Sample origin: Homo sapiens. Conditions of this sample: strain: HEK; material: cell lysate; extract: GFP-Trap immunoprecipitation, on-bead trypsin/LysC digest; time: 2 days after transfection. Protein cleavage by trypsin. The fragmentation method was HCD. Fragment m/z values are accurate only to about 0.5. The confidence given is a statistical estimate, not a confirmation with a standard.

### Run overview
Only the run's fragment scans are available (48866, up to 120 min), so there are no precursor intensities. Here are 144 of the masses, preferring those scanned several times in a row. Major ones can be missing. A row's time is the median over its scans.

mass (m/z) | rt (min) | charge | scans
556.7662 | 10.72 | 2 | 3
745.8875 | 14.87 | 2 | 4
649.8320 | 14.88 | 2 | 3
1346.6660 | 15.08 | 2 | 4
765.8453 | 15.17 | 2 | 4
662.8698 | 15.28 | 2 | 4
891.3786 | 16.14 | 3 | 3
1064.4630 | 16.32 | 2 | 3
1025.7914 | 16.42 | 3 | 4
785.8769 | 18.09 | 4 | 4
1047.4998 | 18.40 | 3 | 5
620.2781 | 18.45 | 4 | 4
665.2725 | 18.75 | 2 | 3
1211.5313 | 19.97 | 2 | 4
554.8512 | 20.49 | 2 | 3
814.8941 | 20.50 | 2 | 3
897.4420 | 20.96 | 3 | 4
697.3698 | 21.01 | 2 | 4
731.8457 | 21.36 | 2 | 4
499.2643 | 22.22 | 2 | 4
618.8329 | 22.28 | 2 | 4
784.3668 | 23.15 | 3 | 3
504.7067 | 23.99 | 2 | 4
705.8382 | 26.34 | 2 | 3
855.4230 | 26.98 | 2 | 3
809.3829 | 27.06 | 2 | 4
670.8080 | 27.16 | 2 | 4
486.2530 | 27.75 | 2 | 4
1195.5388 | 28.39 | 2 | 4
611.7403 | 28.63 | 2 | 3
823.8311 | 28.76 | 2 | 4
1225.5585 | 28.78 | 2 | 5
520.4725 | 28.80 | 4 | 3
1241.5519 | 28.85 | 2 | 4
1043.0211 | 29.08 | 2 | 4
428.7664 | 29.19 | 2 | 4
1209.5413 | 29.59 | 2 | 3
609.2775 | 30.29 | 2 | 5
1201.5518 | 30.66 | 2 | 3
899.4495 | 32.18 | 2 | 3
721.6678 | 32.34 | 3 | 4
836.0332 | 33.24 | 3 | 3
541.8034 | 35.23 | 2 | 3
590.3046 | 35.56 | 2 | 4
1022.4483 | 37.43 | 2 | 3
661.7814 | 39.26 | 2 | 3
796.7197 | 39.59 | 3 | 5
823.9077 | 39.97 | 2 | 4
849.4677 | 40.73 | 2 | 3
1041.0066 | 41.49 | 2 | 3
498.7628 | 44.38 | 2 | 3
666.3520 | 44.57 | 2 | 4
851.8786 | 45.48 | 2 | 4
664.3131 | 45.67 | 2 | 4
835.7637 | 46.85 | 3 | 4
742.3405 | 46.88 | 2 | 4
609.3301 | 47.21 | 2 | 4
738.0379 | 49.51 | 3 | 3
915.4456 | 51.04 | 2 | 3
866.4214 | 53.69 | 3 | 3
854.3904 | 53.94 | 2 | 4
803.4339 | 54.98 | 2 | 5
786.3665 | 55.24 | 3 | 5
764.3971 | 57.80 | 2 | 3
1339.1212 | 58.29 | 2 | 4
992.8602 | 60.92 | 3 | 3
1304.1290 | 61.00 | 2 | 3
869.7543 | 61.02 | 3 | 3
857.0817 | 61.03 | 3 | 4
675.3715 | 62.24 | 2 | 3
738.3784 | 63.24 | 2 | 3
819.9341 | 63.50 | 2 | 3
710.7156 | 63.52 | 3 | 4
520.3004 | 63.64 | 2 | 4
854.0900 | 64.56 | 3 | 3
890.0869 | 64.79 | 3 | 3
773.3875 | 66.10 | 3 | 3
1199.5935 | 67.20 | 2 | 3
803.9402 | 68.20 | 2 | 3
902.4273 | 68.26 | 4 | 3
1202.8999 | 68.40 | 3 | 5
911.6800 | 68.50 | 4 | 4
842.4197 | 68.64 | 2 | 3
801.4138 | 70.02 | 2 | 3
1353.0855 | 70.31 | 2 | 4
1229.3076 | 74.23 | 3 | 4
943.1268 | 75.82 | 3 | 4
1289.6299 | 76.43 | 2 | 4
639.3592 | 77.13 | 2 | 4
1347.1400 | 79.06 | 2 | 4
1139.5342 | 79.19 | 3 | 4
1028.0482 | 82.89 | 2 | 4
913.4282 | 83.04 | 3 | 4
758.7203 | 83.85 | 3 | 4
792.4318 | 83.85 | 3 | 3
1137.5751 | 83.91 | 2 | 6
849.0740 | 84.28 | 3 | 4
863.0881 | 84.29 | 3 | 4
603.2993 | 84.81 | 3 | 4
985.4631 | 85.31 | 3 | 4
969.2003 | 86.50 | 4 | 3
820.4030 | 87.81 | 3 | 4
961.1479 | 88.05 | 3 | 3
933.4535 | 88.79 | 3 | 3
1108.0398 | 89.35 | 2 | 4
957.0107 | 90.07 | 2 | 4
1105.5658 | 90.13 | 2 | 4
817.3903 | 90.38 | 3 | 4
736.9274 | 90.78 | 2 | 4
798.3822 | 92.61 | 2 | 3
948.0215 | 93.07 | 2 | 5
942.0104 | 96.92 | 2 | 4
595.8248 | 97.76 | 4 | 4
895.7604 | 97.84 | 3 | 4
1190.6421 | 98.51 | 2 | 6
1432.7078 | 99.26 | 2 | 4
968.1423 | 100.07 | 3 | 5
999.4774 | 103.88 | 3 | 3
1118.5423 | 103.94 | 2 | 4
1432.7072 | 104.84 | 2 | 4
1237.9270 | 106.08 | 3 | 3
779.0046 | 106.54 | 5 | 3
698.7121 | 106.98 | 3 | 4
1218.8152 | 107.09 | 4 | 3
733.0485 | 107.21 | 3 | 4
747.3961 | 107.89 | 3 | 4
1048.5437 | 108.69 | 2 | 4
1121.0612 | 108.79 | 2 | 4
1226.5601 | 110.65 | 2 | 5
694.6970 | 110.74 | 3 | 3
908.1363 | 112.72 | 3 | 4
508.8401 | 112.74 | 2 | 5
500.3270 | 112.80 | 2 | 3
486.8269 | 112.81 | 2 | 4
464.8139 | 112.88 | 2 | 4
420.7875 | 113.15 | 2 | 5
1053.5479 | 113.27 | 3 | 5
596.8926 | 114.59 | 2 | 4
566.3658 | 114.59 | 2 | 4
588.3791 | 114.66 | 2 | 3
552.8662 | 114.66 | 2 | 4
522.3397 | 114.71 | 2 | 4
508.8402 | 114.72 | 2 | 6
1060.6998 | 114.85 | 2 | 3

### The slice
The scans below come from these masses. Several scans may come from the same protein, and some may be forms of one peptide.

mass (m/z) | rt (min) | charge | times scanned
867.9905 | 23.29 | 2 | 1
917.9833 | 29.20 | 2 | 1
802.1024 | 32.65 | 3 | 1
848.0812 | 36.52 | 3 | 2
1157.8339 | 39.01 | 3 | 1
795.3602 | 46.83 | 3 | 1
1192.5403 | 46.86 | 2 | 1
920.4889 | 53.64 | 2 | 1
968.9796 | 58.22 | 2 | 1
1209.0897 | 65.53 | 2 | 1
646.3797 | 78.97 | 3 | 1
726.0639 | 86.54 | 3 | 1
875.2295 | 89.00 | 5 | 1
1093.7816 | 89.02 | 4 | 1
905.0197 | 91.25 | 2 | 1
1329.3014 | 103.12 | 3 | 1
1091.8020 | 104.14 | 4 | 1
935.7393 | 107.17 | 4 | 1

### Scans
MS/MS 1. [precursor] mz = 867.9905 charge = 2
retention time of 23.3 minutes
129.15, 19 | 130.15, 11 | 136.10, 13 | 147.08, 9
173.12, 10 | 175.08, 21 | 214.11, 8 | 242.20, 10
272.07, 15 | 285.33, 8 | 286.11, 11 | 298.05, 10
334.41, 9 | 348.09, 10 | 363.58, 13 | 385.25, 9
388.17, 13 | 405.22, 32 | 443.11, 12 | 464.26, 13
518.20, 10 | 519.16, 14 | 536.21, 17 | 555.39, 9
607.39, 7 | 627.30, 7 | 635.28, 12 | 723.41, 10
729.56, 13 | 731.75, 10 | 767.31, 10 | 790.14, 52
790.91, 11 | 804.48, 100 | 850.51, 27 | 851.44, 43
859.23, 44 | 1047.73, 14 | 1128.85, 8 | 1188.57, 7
Proposed peptide: unidentified

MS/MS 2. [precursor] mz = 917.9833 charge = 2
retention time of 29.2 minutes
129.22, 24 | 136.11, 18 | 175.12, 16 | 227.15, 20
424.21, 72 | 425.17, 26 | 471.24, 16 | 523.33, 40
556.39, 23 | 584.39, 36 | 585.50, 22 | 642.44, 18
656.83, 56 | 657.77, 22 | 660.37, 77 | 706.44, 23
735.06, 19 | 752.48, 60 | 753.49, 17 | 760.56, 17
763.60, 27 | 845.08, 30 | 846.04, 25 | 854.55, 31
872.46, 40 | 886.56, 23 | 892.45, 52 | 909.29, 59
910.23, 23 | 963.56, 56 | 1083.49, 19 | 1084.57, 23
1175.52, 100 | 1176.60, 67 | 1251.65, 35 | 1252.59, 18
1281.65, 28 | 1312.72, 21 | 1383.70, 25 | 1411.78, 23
Proposed peptide: SRINLPAPNPDHVGGYK [0.99]
Protein: Electrogenic aspartate/glutamate antiporter SLC25A13, mitochondrial (SLC25A13, Q9UJS0)
Labelled peaks:
129.22, 24 [y1-H2O] | 136.11, 18 [Imm-Y] | 175.12, 16 [?] | 227.15, 20 [b2-NH3]
424.21, 72 [y4] | 425.17, 26 [y4 M+1] | 471.24, 16 [b4] | 523.33, 40 [y5]
556.39, 23 [a5] | 584.39, 36 [b5] | 585.50, 22 [?] | 642.44, 18 [y6-H2O]
656.83, 56 [b12++] | 657.77, 22 [?] | 660.37, 77 [y6] | 706.44, 23 [b13++]
735.06, 19 [b14++] | 752.48, 60 [b7] | 753.49, 17 [b7 M+1] | 760.56, 17 [?]
763.60, 27 [b15++] | 845.08, 30 [b16++] | 846.04, 25 [?] | 854.55, 31 [?]
872.46, 40 [y8] | 886.56, 23 [?] | 892.45, 52 [?] | 909.29, 59 [precursor-H2O++]
910.23, 23 [?] | 963.56, 56 [b9] | 1083.49, 19 [y10] | 1084.57, 23 [?]
1175.52, 100 [b11] | 1176.60, 67 [b11 M+1] | 1251.65, 35 [y12] | 1252.59, 18 [y12 M+1]
1281.65, 28 [?] | 1312.72, 21 [b12] | 1383.70, 25 [?] | 1411.78, 23 [b13]

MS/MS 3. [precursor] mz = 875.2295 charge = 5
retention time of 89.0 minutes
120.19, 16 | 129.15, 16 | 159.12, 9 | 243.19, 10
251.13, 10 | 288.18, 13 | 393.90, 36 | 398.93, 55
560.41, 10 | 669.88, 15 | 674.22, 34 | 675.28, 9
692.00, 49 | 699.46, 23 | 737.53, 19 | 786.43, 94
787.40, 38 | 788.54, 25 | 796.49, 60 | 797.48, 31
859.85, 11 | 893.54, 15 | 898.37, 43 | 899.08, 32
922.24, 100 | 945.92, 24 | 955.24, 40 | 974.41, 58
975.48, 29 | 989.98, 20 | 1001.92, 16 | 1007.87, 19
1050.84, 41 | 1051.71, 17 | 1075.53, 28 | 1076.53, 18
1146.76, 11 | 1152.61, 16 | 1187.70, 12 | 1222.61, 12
Proposed peptide: KEKERPEISLPSDFEHTIHVGFDAVTGEFTGMPEQWAR picked at isotope +1 [0.40] / other [0.60]
Protein: Serine/threonine-protein kinase PAK 1 (PAK1, Q13153), if the peptide is right
Labelled peaks:
120.19, 16 [Imm-F] | 129.15, 16 [?] | 159.12, 9 [Imm-W] | 243.19, 10 [?]
251.13, 10 [?] | 288.18, 13 [?] | 393.90, 36 [y6++] | 398.93, 55 [?]
560.41, 10 [y4] | 669.88, 15 [?] | 674.22, 34 [?] | 675.28, 9 [?]
692.00, 49 [?] | 699.46, 23 [?] | 737.53, 19 [?] | 786.43, 94 [y6]
787.40, 38 [y6 M+1] | 788.54, 25 [?] | 796.49, 60 [?] | 797.48, 31 [?]
859.85, 11 [b22+++] | 893.54, 15 [b15++] | 898.37, 43 [b23+++ or y16++] | 899.08, 32 [?]
922.24, 100 [b24+++] | 945.92, 24 [?] | 955.24, 40 [b25+++ or y25+++] | 974.41, 58 [y8]
975.48, 29 [y8 M+1] | 989.98, 20 [?] | 1001.92, 16 [?] | 1007.87, 19 [b27+++]
1050.84, 41 [b28+++] | 1051.71, 17 [?] | 1075.53, 28 [y9] | 1076.53, 18 [y9 M+1]
1146.76, 11 [?] | 1152.61, 16 [b31+++] | 1187.70, 12 [?] | 1222.61, 12 [y10]

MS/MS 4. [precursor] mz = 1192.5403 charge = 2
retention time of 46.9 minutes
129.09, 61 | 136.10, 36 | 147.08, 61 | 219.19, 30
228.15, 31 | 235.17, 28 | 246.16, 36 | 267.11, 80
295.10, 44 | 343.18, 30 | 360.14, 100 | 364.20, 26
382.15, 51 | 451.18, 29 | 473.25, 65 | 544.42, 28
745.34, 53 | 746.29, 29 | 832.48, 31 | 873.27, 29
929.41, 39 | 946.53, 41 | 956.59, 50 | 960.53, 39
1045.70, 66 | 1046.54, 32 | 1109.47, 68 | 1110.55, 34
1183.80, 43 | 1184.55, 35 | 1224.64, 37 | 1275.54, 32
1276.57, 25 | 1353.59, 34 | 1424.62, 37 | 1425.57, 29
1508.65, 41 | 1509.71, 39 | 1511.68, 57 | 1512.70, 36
Proposed peptide: YMSFTDKSAEDYNSSNALNVK [0.99]
Protein: Serine/threonine-protein kinase PAK 1 (PAK1, Q13153)
Labelled peaks:
129.09, 61 [y1-H2O] | 136.10, 36 [?] | 147.08, 61 [y1] | 219.19, 30 [?]
228.15, 31 [y2-H2O] | 235.17, 28 [?] | 246.16, 36 [y2] | 267.11, 80 [a2]
295.10, 44 [b2] | 343.18, 30 [y3-NH3] | 360.14, 100 [y3] | 364.20, 26 [b3-H2O]
382.15, 51 [b3] | 451.18, 29 [?] | 473.25, 65 [y4] | 544.42, 28 [y5]
745.34, 53 [y7 or b6] | 746.29, 29 [?] | 832.48, 31 [y8] | 873.27, 29 [b7]
929.41, 39 [?] | 946.53, 41 [y9] | 956.59, 50 [b17++] | 960.53, 39 [b8]
1045.70, 66 [y19++] | 1046.54, 32 [?] | 1109.47, 68 [y10] | 1110.55, 34 [y10 M+1]
1183.80, 43 [precursor-H2O++] | 1184.55, 35 [?] | 1224.64, 37 [y11] | 1275.54, 32 [b11]
1276.57, 25 [b11 M+1] | 1353.59, 34 [y12] | 1424.62, 37 [y13] | 1425.57, 29 [y13 M+1]
1508.65, 41 [?] | 1509.71, 39 [?] | 1511.68, 57 [y14] | 1512.70, 36 [y14 M+1]

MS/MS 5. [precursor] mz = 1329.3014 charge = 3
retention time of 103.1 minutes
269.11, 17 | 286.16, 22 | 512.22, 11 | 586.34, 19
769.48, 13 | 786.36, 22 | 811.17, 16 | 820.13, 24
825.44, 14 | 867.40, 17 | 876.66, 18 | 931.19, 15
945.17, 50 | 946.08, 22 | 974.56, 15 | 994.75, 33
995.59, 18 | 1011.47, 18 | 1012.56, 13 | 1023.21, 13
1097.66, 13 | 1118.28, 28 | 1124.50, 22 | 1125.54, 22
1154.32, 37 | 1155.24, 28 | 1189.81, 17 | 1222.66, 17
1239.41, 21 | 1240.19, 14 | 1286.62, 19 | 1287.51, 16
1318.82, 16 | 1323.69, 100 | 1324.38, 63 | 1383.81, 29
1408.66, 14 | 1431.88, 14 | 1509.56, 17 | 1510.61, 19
Proposed peptide: ERPEISLPSDFEHTIHVGFDAVTGEFTGMPEQWAR [0.99]
Protein: Serine/threonine-protein kinase PAK 1 (PAK1, Q13153)
Labelled peaks:
269.11, 17 [b2-NH3] | 286.16, 22 [b2] | 512.22, 11 [b4] | 586.34, 19 [?]
769.48, 13 [b13++] | 786.36, 22 [y6] | 811.17, 16 [?] | 820.13, 24 [b14++]
825.44, 14 [b7] | 867.40, 17 [?] | 876.66, 18 [b15++] | 931.19, 15 [?]
945.17, 50 [b16++] | 946.08, 22 [?] | 974.56, 15 [y8] | 994.75, 33 [b17++]
995.59, 18 [?] | 1011.47, 18 [?] | 1012.56, 13 [?] | 1023.21, 13 [b18++]
1097.66, 13 [?] | 1118.28, 28 [y20++] | 1124.50, 22 [b10] | 1125.54, 22 [?]
1154.32, 37 [b20++] | 1155.24, 28 [?] | 1189.81, 17 [b21++] | 1222.66, 17 [y10]
1239.41, 21 [b22++] | 1240.19, 14 [?] | 1286.62, 19 [y34+++] | 1287.51, 16 [?]
1318.82, 16 [?] | 1323.69, 100 [precursor-H2O+++] | 1324.38, 63 [?] | 1383.81, 29 [?]
1408.66, 14 [y12] | 1431.88, 14 [y25++] | 1509.56, 17 [y13] | 1510.61, 19 [y13 M+1]

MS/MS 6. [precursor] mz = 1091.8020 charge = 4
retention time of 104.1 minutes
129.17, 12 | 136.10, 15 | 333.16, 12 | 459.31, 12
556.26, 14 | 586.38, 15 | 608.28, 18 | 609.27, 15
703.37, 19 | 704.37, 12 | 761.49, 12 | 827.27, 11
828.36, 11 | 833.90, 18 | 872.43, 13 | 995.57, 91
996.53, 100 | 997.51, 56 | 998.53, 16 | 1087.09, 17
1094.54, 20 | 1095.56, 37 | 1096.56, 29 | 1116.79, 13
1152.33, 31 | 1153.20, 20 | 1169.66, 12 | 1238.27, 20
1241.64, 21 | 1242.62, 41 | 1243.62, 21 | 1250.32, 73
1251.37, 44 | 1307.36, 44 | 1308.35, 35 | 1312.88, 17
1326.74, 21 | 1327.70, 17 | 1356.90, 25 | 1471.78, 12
Proposed peptide: KQLWFPSNYVEEMVNPVALEPEREHLDENSPLGDLLR [0.90]
Protein: 1-phosphatidylinositol 4,5-bisphosphate phosphodiesterase gamma-1 (PLCG1, P19174)
Labelled peaks:
129.17, 12 [b2++] | 136.10, 15 [Imm-Y] | 333.16, 12 [?] | 459.31, 12 [?]
556.26, 14 [b4 or y5-NH3] | 586.38, 15 [?] | 608.28, 18 [?] | 609.27, 15 [?]
703.37, 19 [b5] | 704.37, 12 [?] | 761.49, 12 [b12++] | 827.27, 11 [b13++]
828.36, 11 [?] | 833.90, 18 [y22+++] | 872.43, 13 [?] | 995.57, 91 [y17++]
996.53, 100 [?] | 997.51, 56 [?] | 998.53, 16 [?] | 1087.09, 17 [?]
1094.54, 20 [?] | 1095.56, 37 [y10-H2O] | 1096.56, 29 [y10-H2O M+1] | 1116.79, 13 [y19++]
1152.33, 31 [y20++] | 1153.20, 20 [?] | 1169.66, 12 [?] | 1238.27, 20 [?]
1241.64, 21 [?] | 1242.62, 41 [?] | 1243.62, 21 [?] | 1250.32, 73 [y22++]
1251.37, 44 [?] | 1307.36, 44 [y23++] | 1308.35, 35 [?] | 1312.88, 17 [?]
1326.74, 21 [?] | 1327.70, 17 [?] | 1356.90, 25 [y24++] | 1471.78, 12 [?]

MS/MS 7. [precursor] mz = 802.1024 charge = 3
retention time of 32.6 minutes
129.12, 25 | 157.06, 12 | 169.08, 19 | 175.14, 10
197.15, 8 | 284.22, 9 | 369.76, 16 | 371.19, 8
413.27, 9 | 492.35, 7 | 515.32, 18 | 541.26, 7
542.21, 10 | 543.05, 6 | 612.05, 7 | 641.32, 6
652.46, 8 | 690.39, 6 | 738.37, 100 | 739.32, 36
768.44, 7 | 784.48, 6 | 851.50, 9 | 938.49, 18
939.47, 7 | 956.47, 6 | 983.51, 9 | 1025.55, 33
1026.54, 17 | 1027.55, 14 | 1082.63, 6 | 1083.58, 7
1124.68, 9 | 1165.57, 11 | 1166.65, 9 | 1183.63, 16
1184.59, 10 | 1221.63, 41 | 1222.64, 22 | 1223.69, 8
Proposed peptide: GVAGLRDGKEVTPVSSIPVETHR [0.99]
Protein: Endoplasmic reticulum transmembrane helix translocase (ATP13A1, Q9HD20)
Labelled peaks:
129.12, 25 [a2] | 157.06, 12 [b2 or y1-H2O] | 169.08, 19 [?] | 175.14, 10 [y1]
197.15, 8 [?] | 284.22, 9 [?] | 369.76, 16 [y6++] | 371.19, 8 [?]
413.27, 9 [y3] | 492.35, 7 [b10++] | 515.32, 18 [?] | 541.26, 7 [?]
542.21, 10 [y4] | 543.05, 6 [?] | 612.05, 7 [?] | 641.32, 6 [?]
652.46, 8 [b7-NH3] | 690.39, 6 [b14++] | 738.37, 100 [y6] | 739.32, 36 [y6 M+1]
768.44, 7 [b16-H2O++] | 784.48, 6 [?] | 851.50, 9 [y7] | 938.49, 18 [y8]
939.47, 7 [y8 M+1] | 956.47, 6 [?] | 983.51, 9 [b10] | 1025.55, 33 [y9]
1026.54, 17 [y9 M+1] | 1027.55, 14 [?] | 1082.63, 6 [b11] | 1083.58, 7 [?]
1124.68, 9 [y10 or y21++] | 1165.57, 11 [b12-H2O or y22-NH3++] | 1166.65, 9 [?] | 1183.63, 16 [b12]
1184.59, 10 [b12 M+1] | 1221.63, 41 [y11] | 1222.64, 22 [y11 M+1] | 1223.69, 8 [?]

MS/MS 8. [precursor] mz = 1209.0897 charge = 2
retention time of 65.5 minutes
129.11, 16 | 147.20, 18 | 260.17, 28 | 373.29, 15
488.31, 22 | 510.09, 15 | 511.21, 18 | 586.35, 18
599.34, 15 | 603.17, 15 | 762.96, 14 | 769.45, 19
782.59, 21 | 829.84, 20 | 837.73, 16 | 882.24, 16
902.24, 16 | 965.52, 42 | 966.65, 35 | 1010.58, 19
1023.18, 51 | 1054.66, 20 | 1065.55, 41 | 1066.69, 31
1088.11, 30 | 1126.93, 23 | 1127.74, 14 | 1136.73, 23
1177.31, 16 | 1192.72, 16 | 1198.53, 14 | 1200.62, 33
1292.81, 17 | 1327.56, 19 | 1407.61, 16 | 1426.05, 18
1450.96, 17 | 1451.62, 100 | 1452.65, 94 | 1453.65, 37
Proposed peptide: ACVVHGSDLKDMTSEQLDDILK [0.90]
Protein: Sodium/potassium-transporting ATPase subunit alpha-1 (ATP1A1, P05023)
Labelled peaks:
129.11, 16 [y1-H2O] | 147.20, 18 [y1 or a2] | 260.17, 28 [y2] | 373.29, 15 [b4 or y3]
488.31, 22 [y4] | 510.09, 15 [b5] | 511.21, 18 [?] | 586.35, 18 [y5-NH3]
599.34, 15 [?] | 603.17, 15 [y5] | 762.96, 14 [?] | 769.45, 19 [b8]
782.59, 21 [?] | 829.84, 20 [?] | 837.73, 16 [?] | 882.24, 16 [?]
902.24, 16 [?] | 965.52, 42 [b18++] | 966.65, 35 [?] | 1010.58, 19 [b10]
1023.18, 51 [y18++ or b19++] | 1054.66, 20 [?] | 1065.55, 41 [?] | 1066.69, 31 [?]
1088.11, 30 [?] | 1126.93, 23 [?] | 1127.74, 14 [?] | 1136.73, 23 [?]
1177.31, 16 [?] | 1192.72, 16 [?] | 1198.53, 14 [?] | 1200.62, 33 [?]
1292.81, 17 [y11] | 1327.56, 19 [?] | 1407.61, 16 [y12] | 1426.05, 18 [?]
1450.96, 17 [?] | 1451.62, 100 [?] | 1452.65, 94 [?] | 1453.65, 37 [?]

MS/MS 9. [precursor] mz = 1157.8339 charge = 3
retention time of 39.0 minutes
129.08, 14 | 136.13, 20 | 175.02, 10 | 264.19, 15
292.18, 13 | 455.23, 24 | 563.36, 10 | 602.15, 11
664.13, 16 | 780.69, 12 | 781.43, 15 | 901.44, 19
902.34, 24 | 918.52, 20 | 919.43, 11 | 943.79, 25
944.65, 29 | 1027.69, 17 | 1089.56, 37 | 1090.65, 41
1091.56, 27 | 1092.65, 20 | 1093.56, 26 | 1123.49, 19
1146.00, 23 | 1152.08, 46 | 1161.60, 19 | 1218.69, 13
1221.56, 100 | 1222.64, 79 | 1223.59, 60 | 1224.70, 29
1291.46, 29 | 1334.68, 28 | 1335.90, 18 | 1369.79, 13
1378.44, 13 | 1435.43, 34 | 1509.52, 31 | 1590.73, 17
Proposed peptide: QYYFNSSGSSGYQDYYPHGRPDHYEEAPR picked at isotope +1 [0.95]
Protein: Rhomboid-related protein 4 (RHBDD1, Q8TEB9)
Labelled peaks:
129.08, 14 [?] | 136.13, 20 [Imm-Y] | 175.02, 10 [y1] | 264.19, 15 [a2]
292.18, 13 [b2] | 455.23, 24 [b3] | 563.36, 10 [?] | 602.15, 11 [b4]
664.13, 16 [y11++] | 780.69, 12 [?] | 781.43, 15 [?] | 901.44, 19 [y7]
902.34, 24 [?] | 918.52, 20 [?] | 919.43, 11 [?] | 943.79, 25 [y15++]
944.65, 29 [?] | 1027.69, 17 [?] | 1089.56, 37 [?] | 1090.65, 41 [?]
1091.56, 27 [?] | 1092.65, 20 [?] | 1093.56, 26 [?] | 1123.49, 19 [?]
1146.00, 23 [?] | 1152.08, 46 [?] | 1161.60, 19 [b11-NH3] | 1218.69, 13 [?]
1221.56, 100 [?] | 1222.64, 79 [?] | 1223.59, 60 [?] | 1224.70, 29 [?]
1291.46, 29 [y22++] | 1334.68, 28 [y23++] | 1335.90, 18 [?] | 1369.79, 13 [?]
1378.44, 13 [y24++] | 1435.43, 34 [y25++ or b24++] | 1509.52, 31 [?] | 1590.73, 17 [?]

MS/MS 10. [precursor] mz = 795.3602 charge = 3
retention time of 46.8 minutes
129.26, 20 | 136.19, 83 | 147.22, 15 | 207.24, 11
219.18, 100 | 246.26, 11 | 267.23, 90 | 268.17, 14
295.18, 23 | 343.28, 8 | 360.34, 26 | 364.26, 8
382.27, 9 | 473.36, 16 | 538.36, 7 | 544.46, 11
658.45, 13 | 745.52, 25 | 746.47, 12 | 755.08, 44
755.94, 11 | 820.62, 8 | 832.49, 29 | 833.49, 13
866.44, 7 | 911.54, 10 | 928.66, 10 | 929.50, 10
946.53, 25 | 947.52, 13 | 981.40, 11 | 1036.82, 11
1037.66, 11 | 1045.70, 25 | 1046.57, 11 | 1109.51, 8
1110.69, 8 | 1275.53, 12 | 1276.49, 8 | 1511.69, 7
Same neutral mass as scan 4, in a different charge state and at about the same time. Recurring here: scan 4's y3, y4, y5, y8, y9, y10, y14 and y19++.
Proposed peptide: YMSFTDKSAEDYNSSNALNVK [0.99]
Protein: Serine/threonine-protein kinase PAK 1 (PAK1, Q13153)
Labelled peaks:
129.26, 20 [?] | 136.19, 83 [Imm-Y] | 147.22, 15 [y1] | 207.24, 11 [?]
219.18, 100 [?] | 246.26, 11 [y2] | 267.23, 90 [a2] | 268.17, 14 [?]
295.18, 23 [b2] | 343.28, 8 [y3-NH3] | 360.34, 26 [y3] | 364.26, 8 [?]
382.27, 9 [b3] | 473.36, 16 [y4] | 538.36, 7 [?] | 544.46, 11 [y5]
658.45, 13 [y6] | 745.52, 25 [y7] | 746.47, 12 [y7 M+1] | 755.08, 44 [?]
755.94, 11 [?] | 820.62, 8 [y15++ or b14++] | 832.49, 29 [y8] | 833.49, 13 [y8 M+1]
866.44, 7 [?] | 911.54, 10 [?] | 928.66, 10 [y17++] | 929.50, 10 [?]
946.53, 25 [y9] | 947.52, 13 [y9 M+1] | 981.40, 11 [?] | 1036.82, 11 [?]
1037.66, 11 [?] | 1045.70, 25 [y19++] | 1046.57, 11 [?] | 1109.51, 8 [y10]
1110.69, 8 [?] | 1275.53, 12 [b11] | 1276.49, 8 [b11 M+1] | 1511.69, 7 [y14]

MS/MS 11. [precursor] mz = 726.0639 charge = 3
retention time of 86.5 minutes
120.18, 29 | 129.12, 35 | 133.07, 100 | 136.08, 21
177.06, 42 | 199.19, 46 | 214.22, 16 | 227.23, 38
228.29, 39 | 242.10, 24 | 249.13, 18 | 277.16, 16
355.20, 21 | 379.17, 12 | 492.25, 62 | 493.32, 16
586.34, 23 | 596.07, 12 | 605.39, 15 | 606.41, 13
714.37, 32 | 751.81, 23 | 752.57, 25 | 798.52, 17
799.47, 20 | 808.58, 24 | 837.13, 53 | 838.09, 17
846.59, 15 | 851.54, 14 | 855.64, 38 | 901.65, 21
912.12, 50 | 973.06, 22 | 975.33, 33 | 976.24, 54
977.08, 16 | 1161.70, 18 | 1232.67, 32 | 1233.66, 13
Proposed peptide: GAVFEGLGNVASVELKIPGYR [0.99]
Protein: Protein Njmu-R1 (C17orf75, Q9HAS0)
Labelled peaks:
120.18, 29 [Imm-F] | 129.12, 35 [b2] | 133.07, 100 [?] | 136.08, 21 [Imm-Y]
177.06, 42 [?] | 199.19, 46 [?] | 214.22, 16 [?] | 227.23, 38 [?]
228.29, 39 [b3] | 242.10, 24 [?] | 249.13, 18 [?] | 277.16, 16 [?]
355.20, 21 [?] | 379.17, 12 [?] | 492.25, 62 [y4] | 493.32, 16 [y4 M+1]
586.34, 23 [?] | 596.07, 12 [?] | 605.39, 15 [y5] | 606.41, 13 [?]
714.37, 32 [?] | 751.81, 23 [y14++] | 752.57, 25 [?] | 798.52, 17 [?]
799.47, 20 [y15-H2O++] | 808.58, 24 [y15++] | 837.13, 53 [y16++] | 838.09, 17 [?]
846.59, 15 [y7] | 851.54, 14 [?] | 855.64, 38 [?] | 901.65, 21 [y17++]
912.12, 50 [?] | 973.06, 22 [?] | 975.33, 33 [y18++ or y8] | 976.24, 54 [?]
977.08, 16 [?] | 1161.70, 18 [y10] | 1232.67, 32 [y11] | 1233.66, 13 [y11 M+1]

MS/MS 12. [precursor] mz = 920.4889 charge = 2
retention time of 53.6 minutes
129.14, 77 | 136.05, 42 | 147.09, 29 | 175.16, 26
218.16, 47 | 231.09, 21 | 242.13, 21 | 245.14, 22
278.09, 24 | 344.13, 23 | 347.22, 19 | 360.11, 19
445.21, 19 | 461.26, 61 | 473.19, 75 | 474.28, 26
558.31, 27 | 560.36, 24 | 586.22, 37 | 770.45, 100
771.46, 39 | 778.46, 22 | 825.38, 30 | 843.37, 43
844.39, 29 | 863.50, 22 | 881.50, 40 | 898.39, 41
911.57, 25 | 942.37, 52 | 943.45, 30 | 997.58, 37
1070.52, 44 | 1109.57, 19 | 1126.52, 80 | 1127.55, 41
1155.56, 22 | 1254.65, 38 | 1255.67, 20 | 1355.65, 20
Proposed peptide: IDDELKEVQPLVNEAK [0.99]
Protein: Cytoplasmic dynein 2 heavy chain 1 (DYNC2H1, Q8NCM8)
Labelled peaks:
129.14, 77 [y1-H2O] | 136.05, 42 [?] | 147.09, 29 [y1] | 175.16, 26 [?]
218.16, 47 [y2] | 231.09, 21 [?] | 242.13, 21 [?] | 245.14, 22 [?]
278.09, 24 [?] | 344.13, 23 [b3] | 347.22, 19 [y3] | 360.11, 19 [?]
445.21, 19 [a4] | 461.26, 61 [y4] | 473.19, 75 [b4] | 474.28, 26 [b4 M+1]
558.31, 27 [a5] | 560.36, 24 [y5] | 586.22, 37 [b5] | 770.45, 100 [y7]
771.46, 39 [y7 M+1] | 778.46, 22 [?] | 825.38, 30 [b7-H2O] | 843.37, 43 [b7]
844.39, 29 [b7 M+1] | 863.50, 22 [?] | 881.50, 40 [?] | 898.39, 41 [y8]
911.57, 25 [precursor-H2O++] | 942.37, 52 [b8] | 943.45, 30 [b8 M+1] | 997.58, 37 [y9]
1070.52, 44 [b9] | 1109.57, 19 [y10-NH3] | 1126.52, 80 [y10] | 1127.55, 41 [y10 M+1]
1155.56, 22 [?] | 1254.65, 38 [y11] | 1255.67, 20 [y11 M+1] | 1355.65, 20 [?]

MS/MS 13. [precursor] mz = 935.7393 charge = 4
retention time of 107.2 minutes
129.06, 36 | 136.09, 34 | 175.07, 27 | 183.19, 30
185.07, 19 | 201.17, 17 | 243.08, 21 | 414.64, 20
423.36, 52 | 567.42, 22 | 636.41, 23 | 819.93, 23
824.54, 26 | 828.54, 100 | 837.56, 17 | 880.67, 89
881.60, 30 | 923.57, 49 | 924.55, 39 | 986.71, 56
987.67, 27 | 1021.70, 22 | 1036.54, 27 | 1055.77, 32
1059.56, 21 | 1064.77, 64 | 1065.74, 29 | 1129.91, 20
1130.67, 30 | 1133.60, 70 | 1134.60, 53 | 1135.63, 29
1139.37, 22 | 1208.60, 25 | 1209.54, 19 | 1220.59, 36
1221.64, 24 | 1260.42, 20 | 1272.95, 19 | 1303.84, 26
Proposed peptide: LRPEVITDENLHDNILVSSMLESPISSLYQAVR picked at isotope +1 [0.30] / LRPEVITDENLHDN[+0.9840]ILVSSMLESPISSLYQAVR [0.05] / other [0.65]
Protein: Cytoplasmic dynein 2 heavy chain 1 (DYNC2H1, Q8NCM8), if the peptide is right
Labelled peaks for the leading candidate:
129.06, 36 [?] | 136.09, 34 [Imm-Y] | 175.07, 27 [y1] | 183.19, 30 [?]
185.07, 19 [?] | 201.17, 17 [?] | 243.08, 21 [?] | 414.64, 20 [?]
423.36, 52 [?] | 567.42, 22 [y10++ or a5] | 636.41, 23 [y5] | 819.93, 23 [?]
824.54, 26 [?] | 828.54, 100 [?] | 837.56, 17 [?] | 880.67, 89 [b15++]
881.60, 30 [?] | 923.57, 49 [y8] | 924.55, 39 [?] | 986.71, 56 [b17++]
987.67, 27 [?] | 1021.70, 22 [?] | 1036.54, 27 [y9] | 1055.77, 32 [?]
1059.56, 21 [?] | 1064.77, 64 [b19-H2O++] | 1065.74, 29 [?] | 1129.91, 20 [?]
1130.67, 30 [?] | 1133.60, 70 [y10] | 1134.60, 53 [y10 M+1] | 1135.63, 29 [?]
1139.37, 22 [b20++] | 1208.60, 25 [?] | 1209.54, 19 [?] | 1220.59, 36 [y11]
1221.64, 24 [y11 M+1] | 1260.42, 20 [b22++] | 1272.95, 19 [?] | 1303.84, 26 [b23++]

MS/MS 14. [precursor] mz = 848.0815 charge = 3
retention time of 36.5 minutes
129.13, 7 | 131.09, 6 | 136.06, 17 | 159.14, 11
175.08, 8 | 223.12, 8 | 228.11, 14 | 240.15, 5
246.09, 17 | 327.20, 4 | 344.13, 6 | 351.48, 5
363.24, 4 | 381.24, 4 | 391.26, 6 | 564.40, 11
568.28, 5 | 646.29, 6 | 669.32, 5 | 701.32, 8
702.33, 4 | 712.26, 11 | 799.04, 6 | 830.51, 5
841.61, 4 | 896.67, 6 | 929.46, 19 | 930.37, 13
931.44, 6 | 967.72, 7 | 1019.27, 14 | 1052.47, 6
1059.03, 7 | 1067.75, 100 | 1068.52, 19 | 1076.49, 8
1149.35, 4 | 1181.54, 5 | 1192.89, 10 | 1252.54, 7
Proposed peptide: SASYPCAAPRPGAPETTALHGGFQR [0.90]
Protein: Autophagy-related protein 9A (ATG9A, Q7Z3C6)
Labelled peaks:
129.13, 7 [?] | 131.09, 6 [a2] | 136.06, 17 [Imm-Y] | 159.14, 11 [b2]
175.08, 8 [y1] | 223.12, 8 [?] | 228.11, 14 [b3-H2O] | 240.15, 5 [?]
246.09, 17 [b3] | 327.20, 4 [?] | 344.13, 6 [?] | 351.48, 5 [?]
363.24, 4 [?] | 381.24, 4 [a4] | 391.26, 6 [?] | 564.40, 11 [y5]
568.28, 5 [?] | 646.29, 6 [?] | 669.32, 5 [?] | 701.32, 8 [y6]
702.33, 4 [y6 M+1] | 712.26, 11 [y21+++ or y14-H2O++] | 799.04, 6 [?] | 830.51, 5 [?]
841.61, 4 [?] | 896.67, 6 [y17++] | 929.46, 19 [?] | 930.37, 13 [?]
931.44, 6 [?] | 967.72, 7 [y19++] | 1019.27, 14 [y20++] | 1052.47, 6 [?]
1059.03, 7 [?] | 1067.75, 100 [y21++] | 1068.52, 19 [?] | 1076.49, 8 [?]
1149.35, 4 [y22++] | 1181.54, 5 [?] | 1192.89, 10 [y23++] | 1252.54, 7 [?]

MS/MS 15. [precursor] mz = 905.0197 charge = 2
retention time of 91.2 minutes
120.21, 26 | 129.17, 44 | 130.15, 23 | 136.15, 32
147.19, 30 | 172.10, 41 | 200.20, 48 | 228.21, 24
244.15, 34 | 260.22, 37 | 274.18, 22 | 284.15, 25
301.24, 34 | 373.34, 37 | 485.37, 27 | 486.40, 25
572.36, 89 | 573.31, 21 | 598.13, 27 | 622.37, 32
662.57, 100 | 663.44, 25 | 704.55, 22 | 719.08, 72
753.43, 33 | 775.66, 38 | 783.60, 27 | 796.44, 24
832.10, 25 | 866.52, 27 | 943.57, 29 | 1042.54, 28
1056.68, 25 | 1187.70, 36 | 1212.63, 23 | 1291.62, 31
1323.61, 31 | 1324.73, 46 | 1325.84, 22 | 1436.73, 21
Proposed peptide: KDGALHMIGSLAEILLK [0.99]
Protein: Importin-7 (IPO7, O95373)
Labelled peaks:
120.21, 26 [?] | 129.17, 44 [y1-H2O] | 130.15, 23 [?] | 136.15, 32 [?]
147.19, 30 [y1] | 172.10, 41 [?] | 200.20, 48 [?] | 228.21, 24 [?]
244.15, 34 [b2] | 260.22, 37 [y2] | 274.18, 22 [?] | 284.15, 25 [b3-NH3]
301.24, 34 [b3] | 373.34, 37 [y3] | 485.37, 27 [b5] | 486.40, 25 [y4]
572.36, 89 [?] | 573.31, 21 [?] | 598.13, 27 [b12++] | 622.37, 32 [b6]
662.57, 100 [b13++] | 663.44, 25 [?] | 704.55, 22 [?] | 719.08, 72 [b14++]
753.43, 33 [b7] | 775.66, 38 [b15++] | 783.60, 27 [y15++] | 796.44, 24 [?]
832.10, 25 [b16++ or y16-H2O++] | 866.52, 27 [b8] | 943.57, 29 [y9] | 1042.54, 28 [?]
1056.68, 25 [y10] | 1187.70, 36 [y11] | 1212.63, 23 [?] | 1291.62, 31 [?]
1323.61, 31 [b13] | 1324.73, 46 [y12] | 1325.84, 22 [y12 M+1] | 1436.73, 21 [b14]

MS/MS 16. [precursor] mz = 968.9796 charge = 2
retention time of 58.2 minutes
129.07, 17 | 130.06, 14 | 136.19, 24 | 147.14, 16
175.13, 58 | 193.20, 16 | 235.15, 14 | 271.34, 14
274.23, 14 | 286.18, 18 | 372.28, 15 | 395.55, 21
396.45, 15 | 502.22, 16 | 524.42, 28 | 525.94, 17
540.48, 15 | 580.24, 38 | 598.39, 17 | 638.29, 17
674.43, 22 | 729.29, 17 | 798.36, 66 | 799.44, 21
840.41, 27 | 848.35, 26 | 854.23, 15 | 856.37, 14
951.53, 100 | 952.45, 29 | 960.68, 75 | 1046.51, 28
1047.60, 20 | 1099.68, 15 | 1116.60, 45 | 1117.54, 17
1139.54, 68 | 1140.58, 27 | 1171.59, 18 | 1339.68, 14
Proposed peptide: REPLNFGIPDGSTGFSSR [0.60] / other [0.40]
Protein: Receptor-binding cancer antigen expressed on SiSo cells (EBAG9, O00559), if the peptide is right
Labelled peaks:
129.07, 17 [a1] | 130.06, 14 [?] | 136.19, 24 [?] | 147.14, 16 [?]
175.13, 58 [y1] | 193.20, 16 [?] | 235.15, 14 [?] | 271.34, 14 [?]
274.23, 14 [?] | 286.18, 18 [b2] | 372.28, 15 [?] | 395.55, 21 [?]
396.45, 15 [?] | 502.22, 16 [?] | 524.42, 28 [?] | 525.94, 17 [?]
540.48, 15 [?] | 580.24, 38 [?] | 598.39, 17 [?] | 638.29, 17 [?]
674.43, 22 [?] | 729.29, 17 [a6] | 798.36, 66 [y8] | 799.44, 21 [y8 M+1]
840.41, 27 [?] | 848.35, 26 [?] | 854.23, 15 [?] | 856.37, 14 [?]
951.53, 100 [?] | 952.45, 29 [?] | 960.68, 75 [?] | 1046.51, 28 [?]
1047.60, 20 [?] | 1099.68, 15 [?] | 1116.60, 45 [?] | 1117.54, 17 [?]
1139.54, 68 [b10] | 1140.58, 27 [b10 M+1] | 1171.59, 18 [?] | 1339.68, 14 [?]

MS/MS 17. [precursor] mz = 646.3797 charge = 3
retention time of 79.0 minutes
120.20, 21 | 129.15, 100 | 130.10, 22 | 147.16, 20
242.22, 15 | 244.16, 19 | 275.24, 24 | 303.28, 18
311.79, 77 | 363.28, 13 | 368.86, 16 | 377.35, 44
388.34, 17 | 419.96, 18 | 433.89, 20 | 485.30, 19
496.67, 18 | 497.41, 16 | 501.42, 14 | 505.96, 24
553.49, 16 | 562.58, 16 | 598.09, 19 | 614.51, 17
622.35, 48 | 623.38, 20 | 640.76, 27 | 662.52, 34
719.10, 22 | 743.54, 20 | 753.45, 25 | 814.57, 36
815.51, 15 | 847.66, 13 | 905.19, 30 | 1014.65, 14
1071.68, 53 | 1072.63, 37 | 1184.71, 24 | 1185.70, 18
Relative to scan 15, the neutral mass is about 128.09 Da heavier. Shared peaks include that scan's b2, b5, b6, b7, b13++, b14++ and y1. Moved by the same mass: scan 15's y2 to 388.34 (y3 here), y3 to 501.42 (y4 here), y4 to 614.51 (y5 here), y9 to 1071.68 (y10 here), y10 to 1184.71 (y11 here).
Proposed peptide: KDGALHMIGSLAEILLKK [0.99]
Protein: Importin-7 (IPO7, O95373)
Labelled peaks:
120.20, 21 [?] | 129.15, 100 [y1-H2O] | 130.10, 22 [?] | 147.16, 20 [y1]
242.22, 15 [?] | 244.16, 19 [b2] | 275.24, 24 [y2] | 303.28, 18 [?]
311.79, 77 [b6++] | 363.28, 13 [?] | 368.86, 16 [?] | 377.35, 44 [b7++]
388.34, 17 [y3] | 419.96, 18 [?] | 433.89, 20 [b8++] | 485.30, 19 [b5]
496.67, 18 [?] | 497.41, 16 [?] | 501.42, 14 [y4] | 505.96, 24 [b10++]
553.49, 16 [b11-H2O++] | 562.58, 16 [b11++] | 598.09, 19 [?] | 614.51, 17 [y5]
622.35, 48 [b6] | 623.38, 20 [b6 M+1] | 640.76, 27 [precursor-H2O+++] | 662.52, 34 [b13++]
719.10, 22 [b14++] | 743.54, 20 [y6] | 753.45, 25 [b7] | 814.57, 36 [y7]
815.51, 15 [y7 M+1] | 847.66, 13 [y16++] | 905.19, 30 [y17++] | 1014.65, 14 [y9]
1071.68, 53 [y10] | 1072.63, 37 [y10 M+1] | 1184.71, 24 [y11] | 1185.70, 18 [y11 M+1]

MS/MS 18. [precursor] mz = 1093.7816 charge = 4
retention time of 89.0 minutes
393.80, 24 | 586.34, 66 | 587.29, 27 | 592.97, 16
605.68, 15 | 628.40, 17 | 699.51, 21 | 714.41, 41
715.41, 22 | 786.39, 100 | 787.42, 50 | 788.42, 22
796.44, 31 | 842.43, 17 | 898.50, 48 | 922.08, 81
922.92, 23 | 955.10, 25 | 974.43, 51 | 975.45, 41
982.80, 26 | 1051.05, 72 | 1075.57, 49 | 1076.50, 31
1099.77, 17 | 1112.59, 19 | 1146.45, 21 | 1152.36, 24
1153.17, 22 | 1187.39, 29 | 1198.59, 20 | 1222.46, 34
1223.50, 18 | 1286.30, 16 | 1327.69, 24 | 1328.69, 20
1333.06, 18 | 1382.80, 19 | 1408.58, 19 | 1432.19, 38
Proposed peptide: KEKER[+0.9840]PEISLPSDFEHTIHVGFDAVTGEFTGMPEQWAR [0.35] / other [0.65]
Protein: Serine/threonine-protein kinase PAK 1 (PAK1, Q13153), if the peptide is right
Labelled peaks:
393.80, 24 [y6++] | 586.34, 66 [?] | 587.29, 27 [?] | 592.97, 16 [?]
605.68, 15 [?] | 628.40, 17 [?] | 699.51, 21 [?] | 714.41, 41 [?]
715.41, 22 [?] | 786.39, 100 [y6] | 787.42, 50 [y6 M+1] | 788.42, 22 [?]
796.44, 31 [?] | 842.43, 17 [?] | 898.50, 48 [b7] | 922.08, 81 [b24+++]
922.92, 23 [?] | 955.10, 25 [y25+++ or b25+++] | 974.43, 51 [y8] | 975.45, 41 [y8 M+1]
982.80, 26 [?] | 1051.05, 72 [b28+++] | 1075.57, 49 [y9] | 1076.50, 31 [y9 M+1]
1099.77, 17 [?] | 1112.59, 19 [?] | 1146.45, 21 [?] | 1152.36, 24 [?]
1153.17, 22 [?] | 1187.39, 29 [?] | 1198.59, 20 [?] | 1222.46, 34 [y10]
1223.50, 18 [y10 M+1] | 1286.30, 16 [?] | 1327.69, 24 [?] | 1328.69, 20 [?]
1333.06, 18 [?] | 1382.80, 19 [b24++] | 1408.58, 19 [y12] | 1432.19, 38 [?]

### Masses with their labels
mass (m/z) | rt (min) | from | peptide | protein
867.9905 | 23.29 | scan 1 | unassigned | -
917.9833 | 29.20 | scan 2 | SRINLPAPNPDHVGGYK | SLC25A13
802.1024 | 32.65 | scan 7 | GVAGLRDGKEVTPVSSIPVETHR | ATP13A1
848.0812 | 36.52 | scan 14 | SASYPCAAPRPGAPETTALHGGFQR | ATG9A
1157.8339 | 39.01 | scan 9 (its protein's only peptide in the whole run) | QYYFNSSGSSGYQDYYPHGRPDHYEEAPR picked at isotope +1 | RHBDD1 (rests on one peptide)
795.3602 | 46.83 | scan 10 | YMSFTDKSAEDYNSSNALNVK | PAK1
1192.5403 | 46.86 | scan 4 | YMSFTDKSAEDYNSSNALNVK | PAK1
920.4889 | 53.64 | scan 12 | IDDELKEVQPLVNEAK | DYNC2H1
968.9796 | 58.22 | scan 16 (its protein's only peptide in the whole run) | REPLNFGIPDGSTGFSSR (uncertain) | EBAG9, if the peptide is right (rests on one peptide)
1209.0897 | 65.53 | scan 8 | ACVVHGSDLKDMTSEQLDDILK | ATP1A1
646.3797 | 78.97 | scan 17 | KDGALHMIGSLAEILLKK | IPO7
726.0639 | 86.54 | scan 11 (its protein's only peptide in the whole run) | GAVFEGLGNVASVELKIPGYR | C17orf75 (rests on one peptide)
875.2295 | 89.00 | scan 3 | KEKERPEISLPSDFEHTIHVGFDAVTGEFTGMPEQWAR picked at isotope +1 (only a guess) | PAK1, if the peptide is right
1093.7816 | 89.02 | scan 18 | KEKER[+0.9840]PEISLPSDFEHTIHVGFDAVTGEFTGMPEQWAR (only a guess) | PAK1, if the peptide is right
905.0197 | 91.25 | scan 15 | KDGALHMIGSLAEILLK | IPO7
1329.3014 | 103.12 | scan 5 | ERPEISLPSDFEHTIHVGFDAVTGEFTGMPEQWAR | PAK1
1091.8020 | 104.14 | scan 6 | KQLWFPSNYVEEMVNPVALEPEREHLDENSPLGDLLR | PLCG1
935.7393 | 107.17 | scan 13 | LRPEVITDENLHDNILVSSMLESPISSLYQAVR picked at isotope +1 (only a guess) | DYNC2H1, if the peptide is right

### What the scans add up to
- Scans 4, 5 and 10: 2 peptides of Serine/threonine-protein kinase PAK 1 (PAK1, Q13153). These scans cover residues 71-105 and 142-162 of its 545 residues. Scans 3 and 18 may belong here too.
- Scans 15 and 17: 2 peptides of Importin-7 (IPO7, O95373). These scans cover residues 429-446 of its 1038 residues.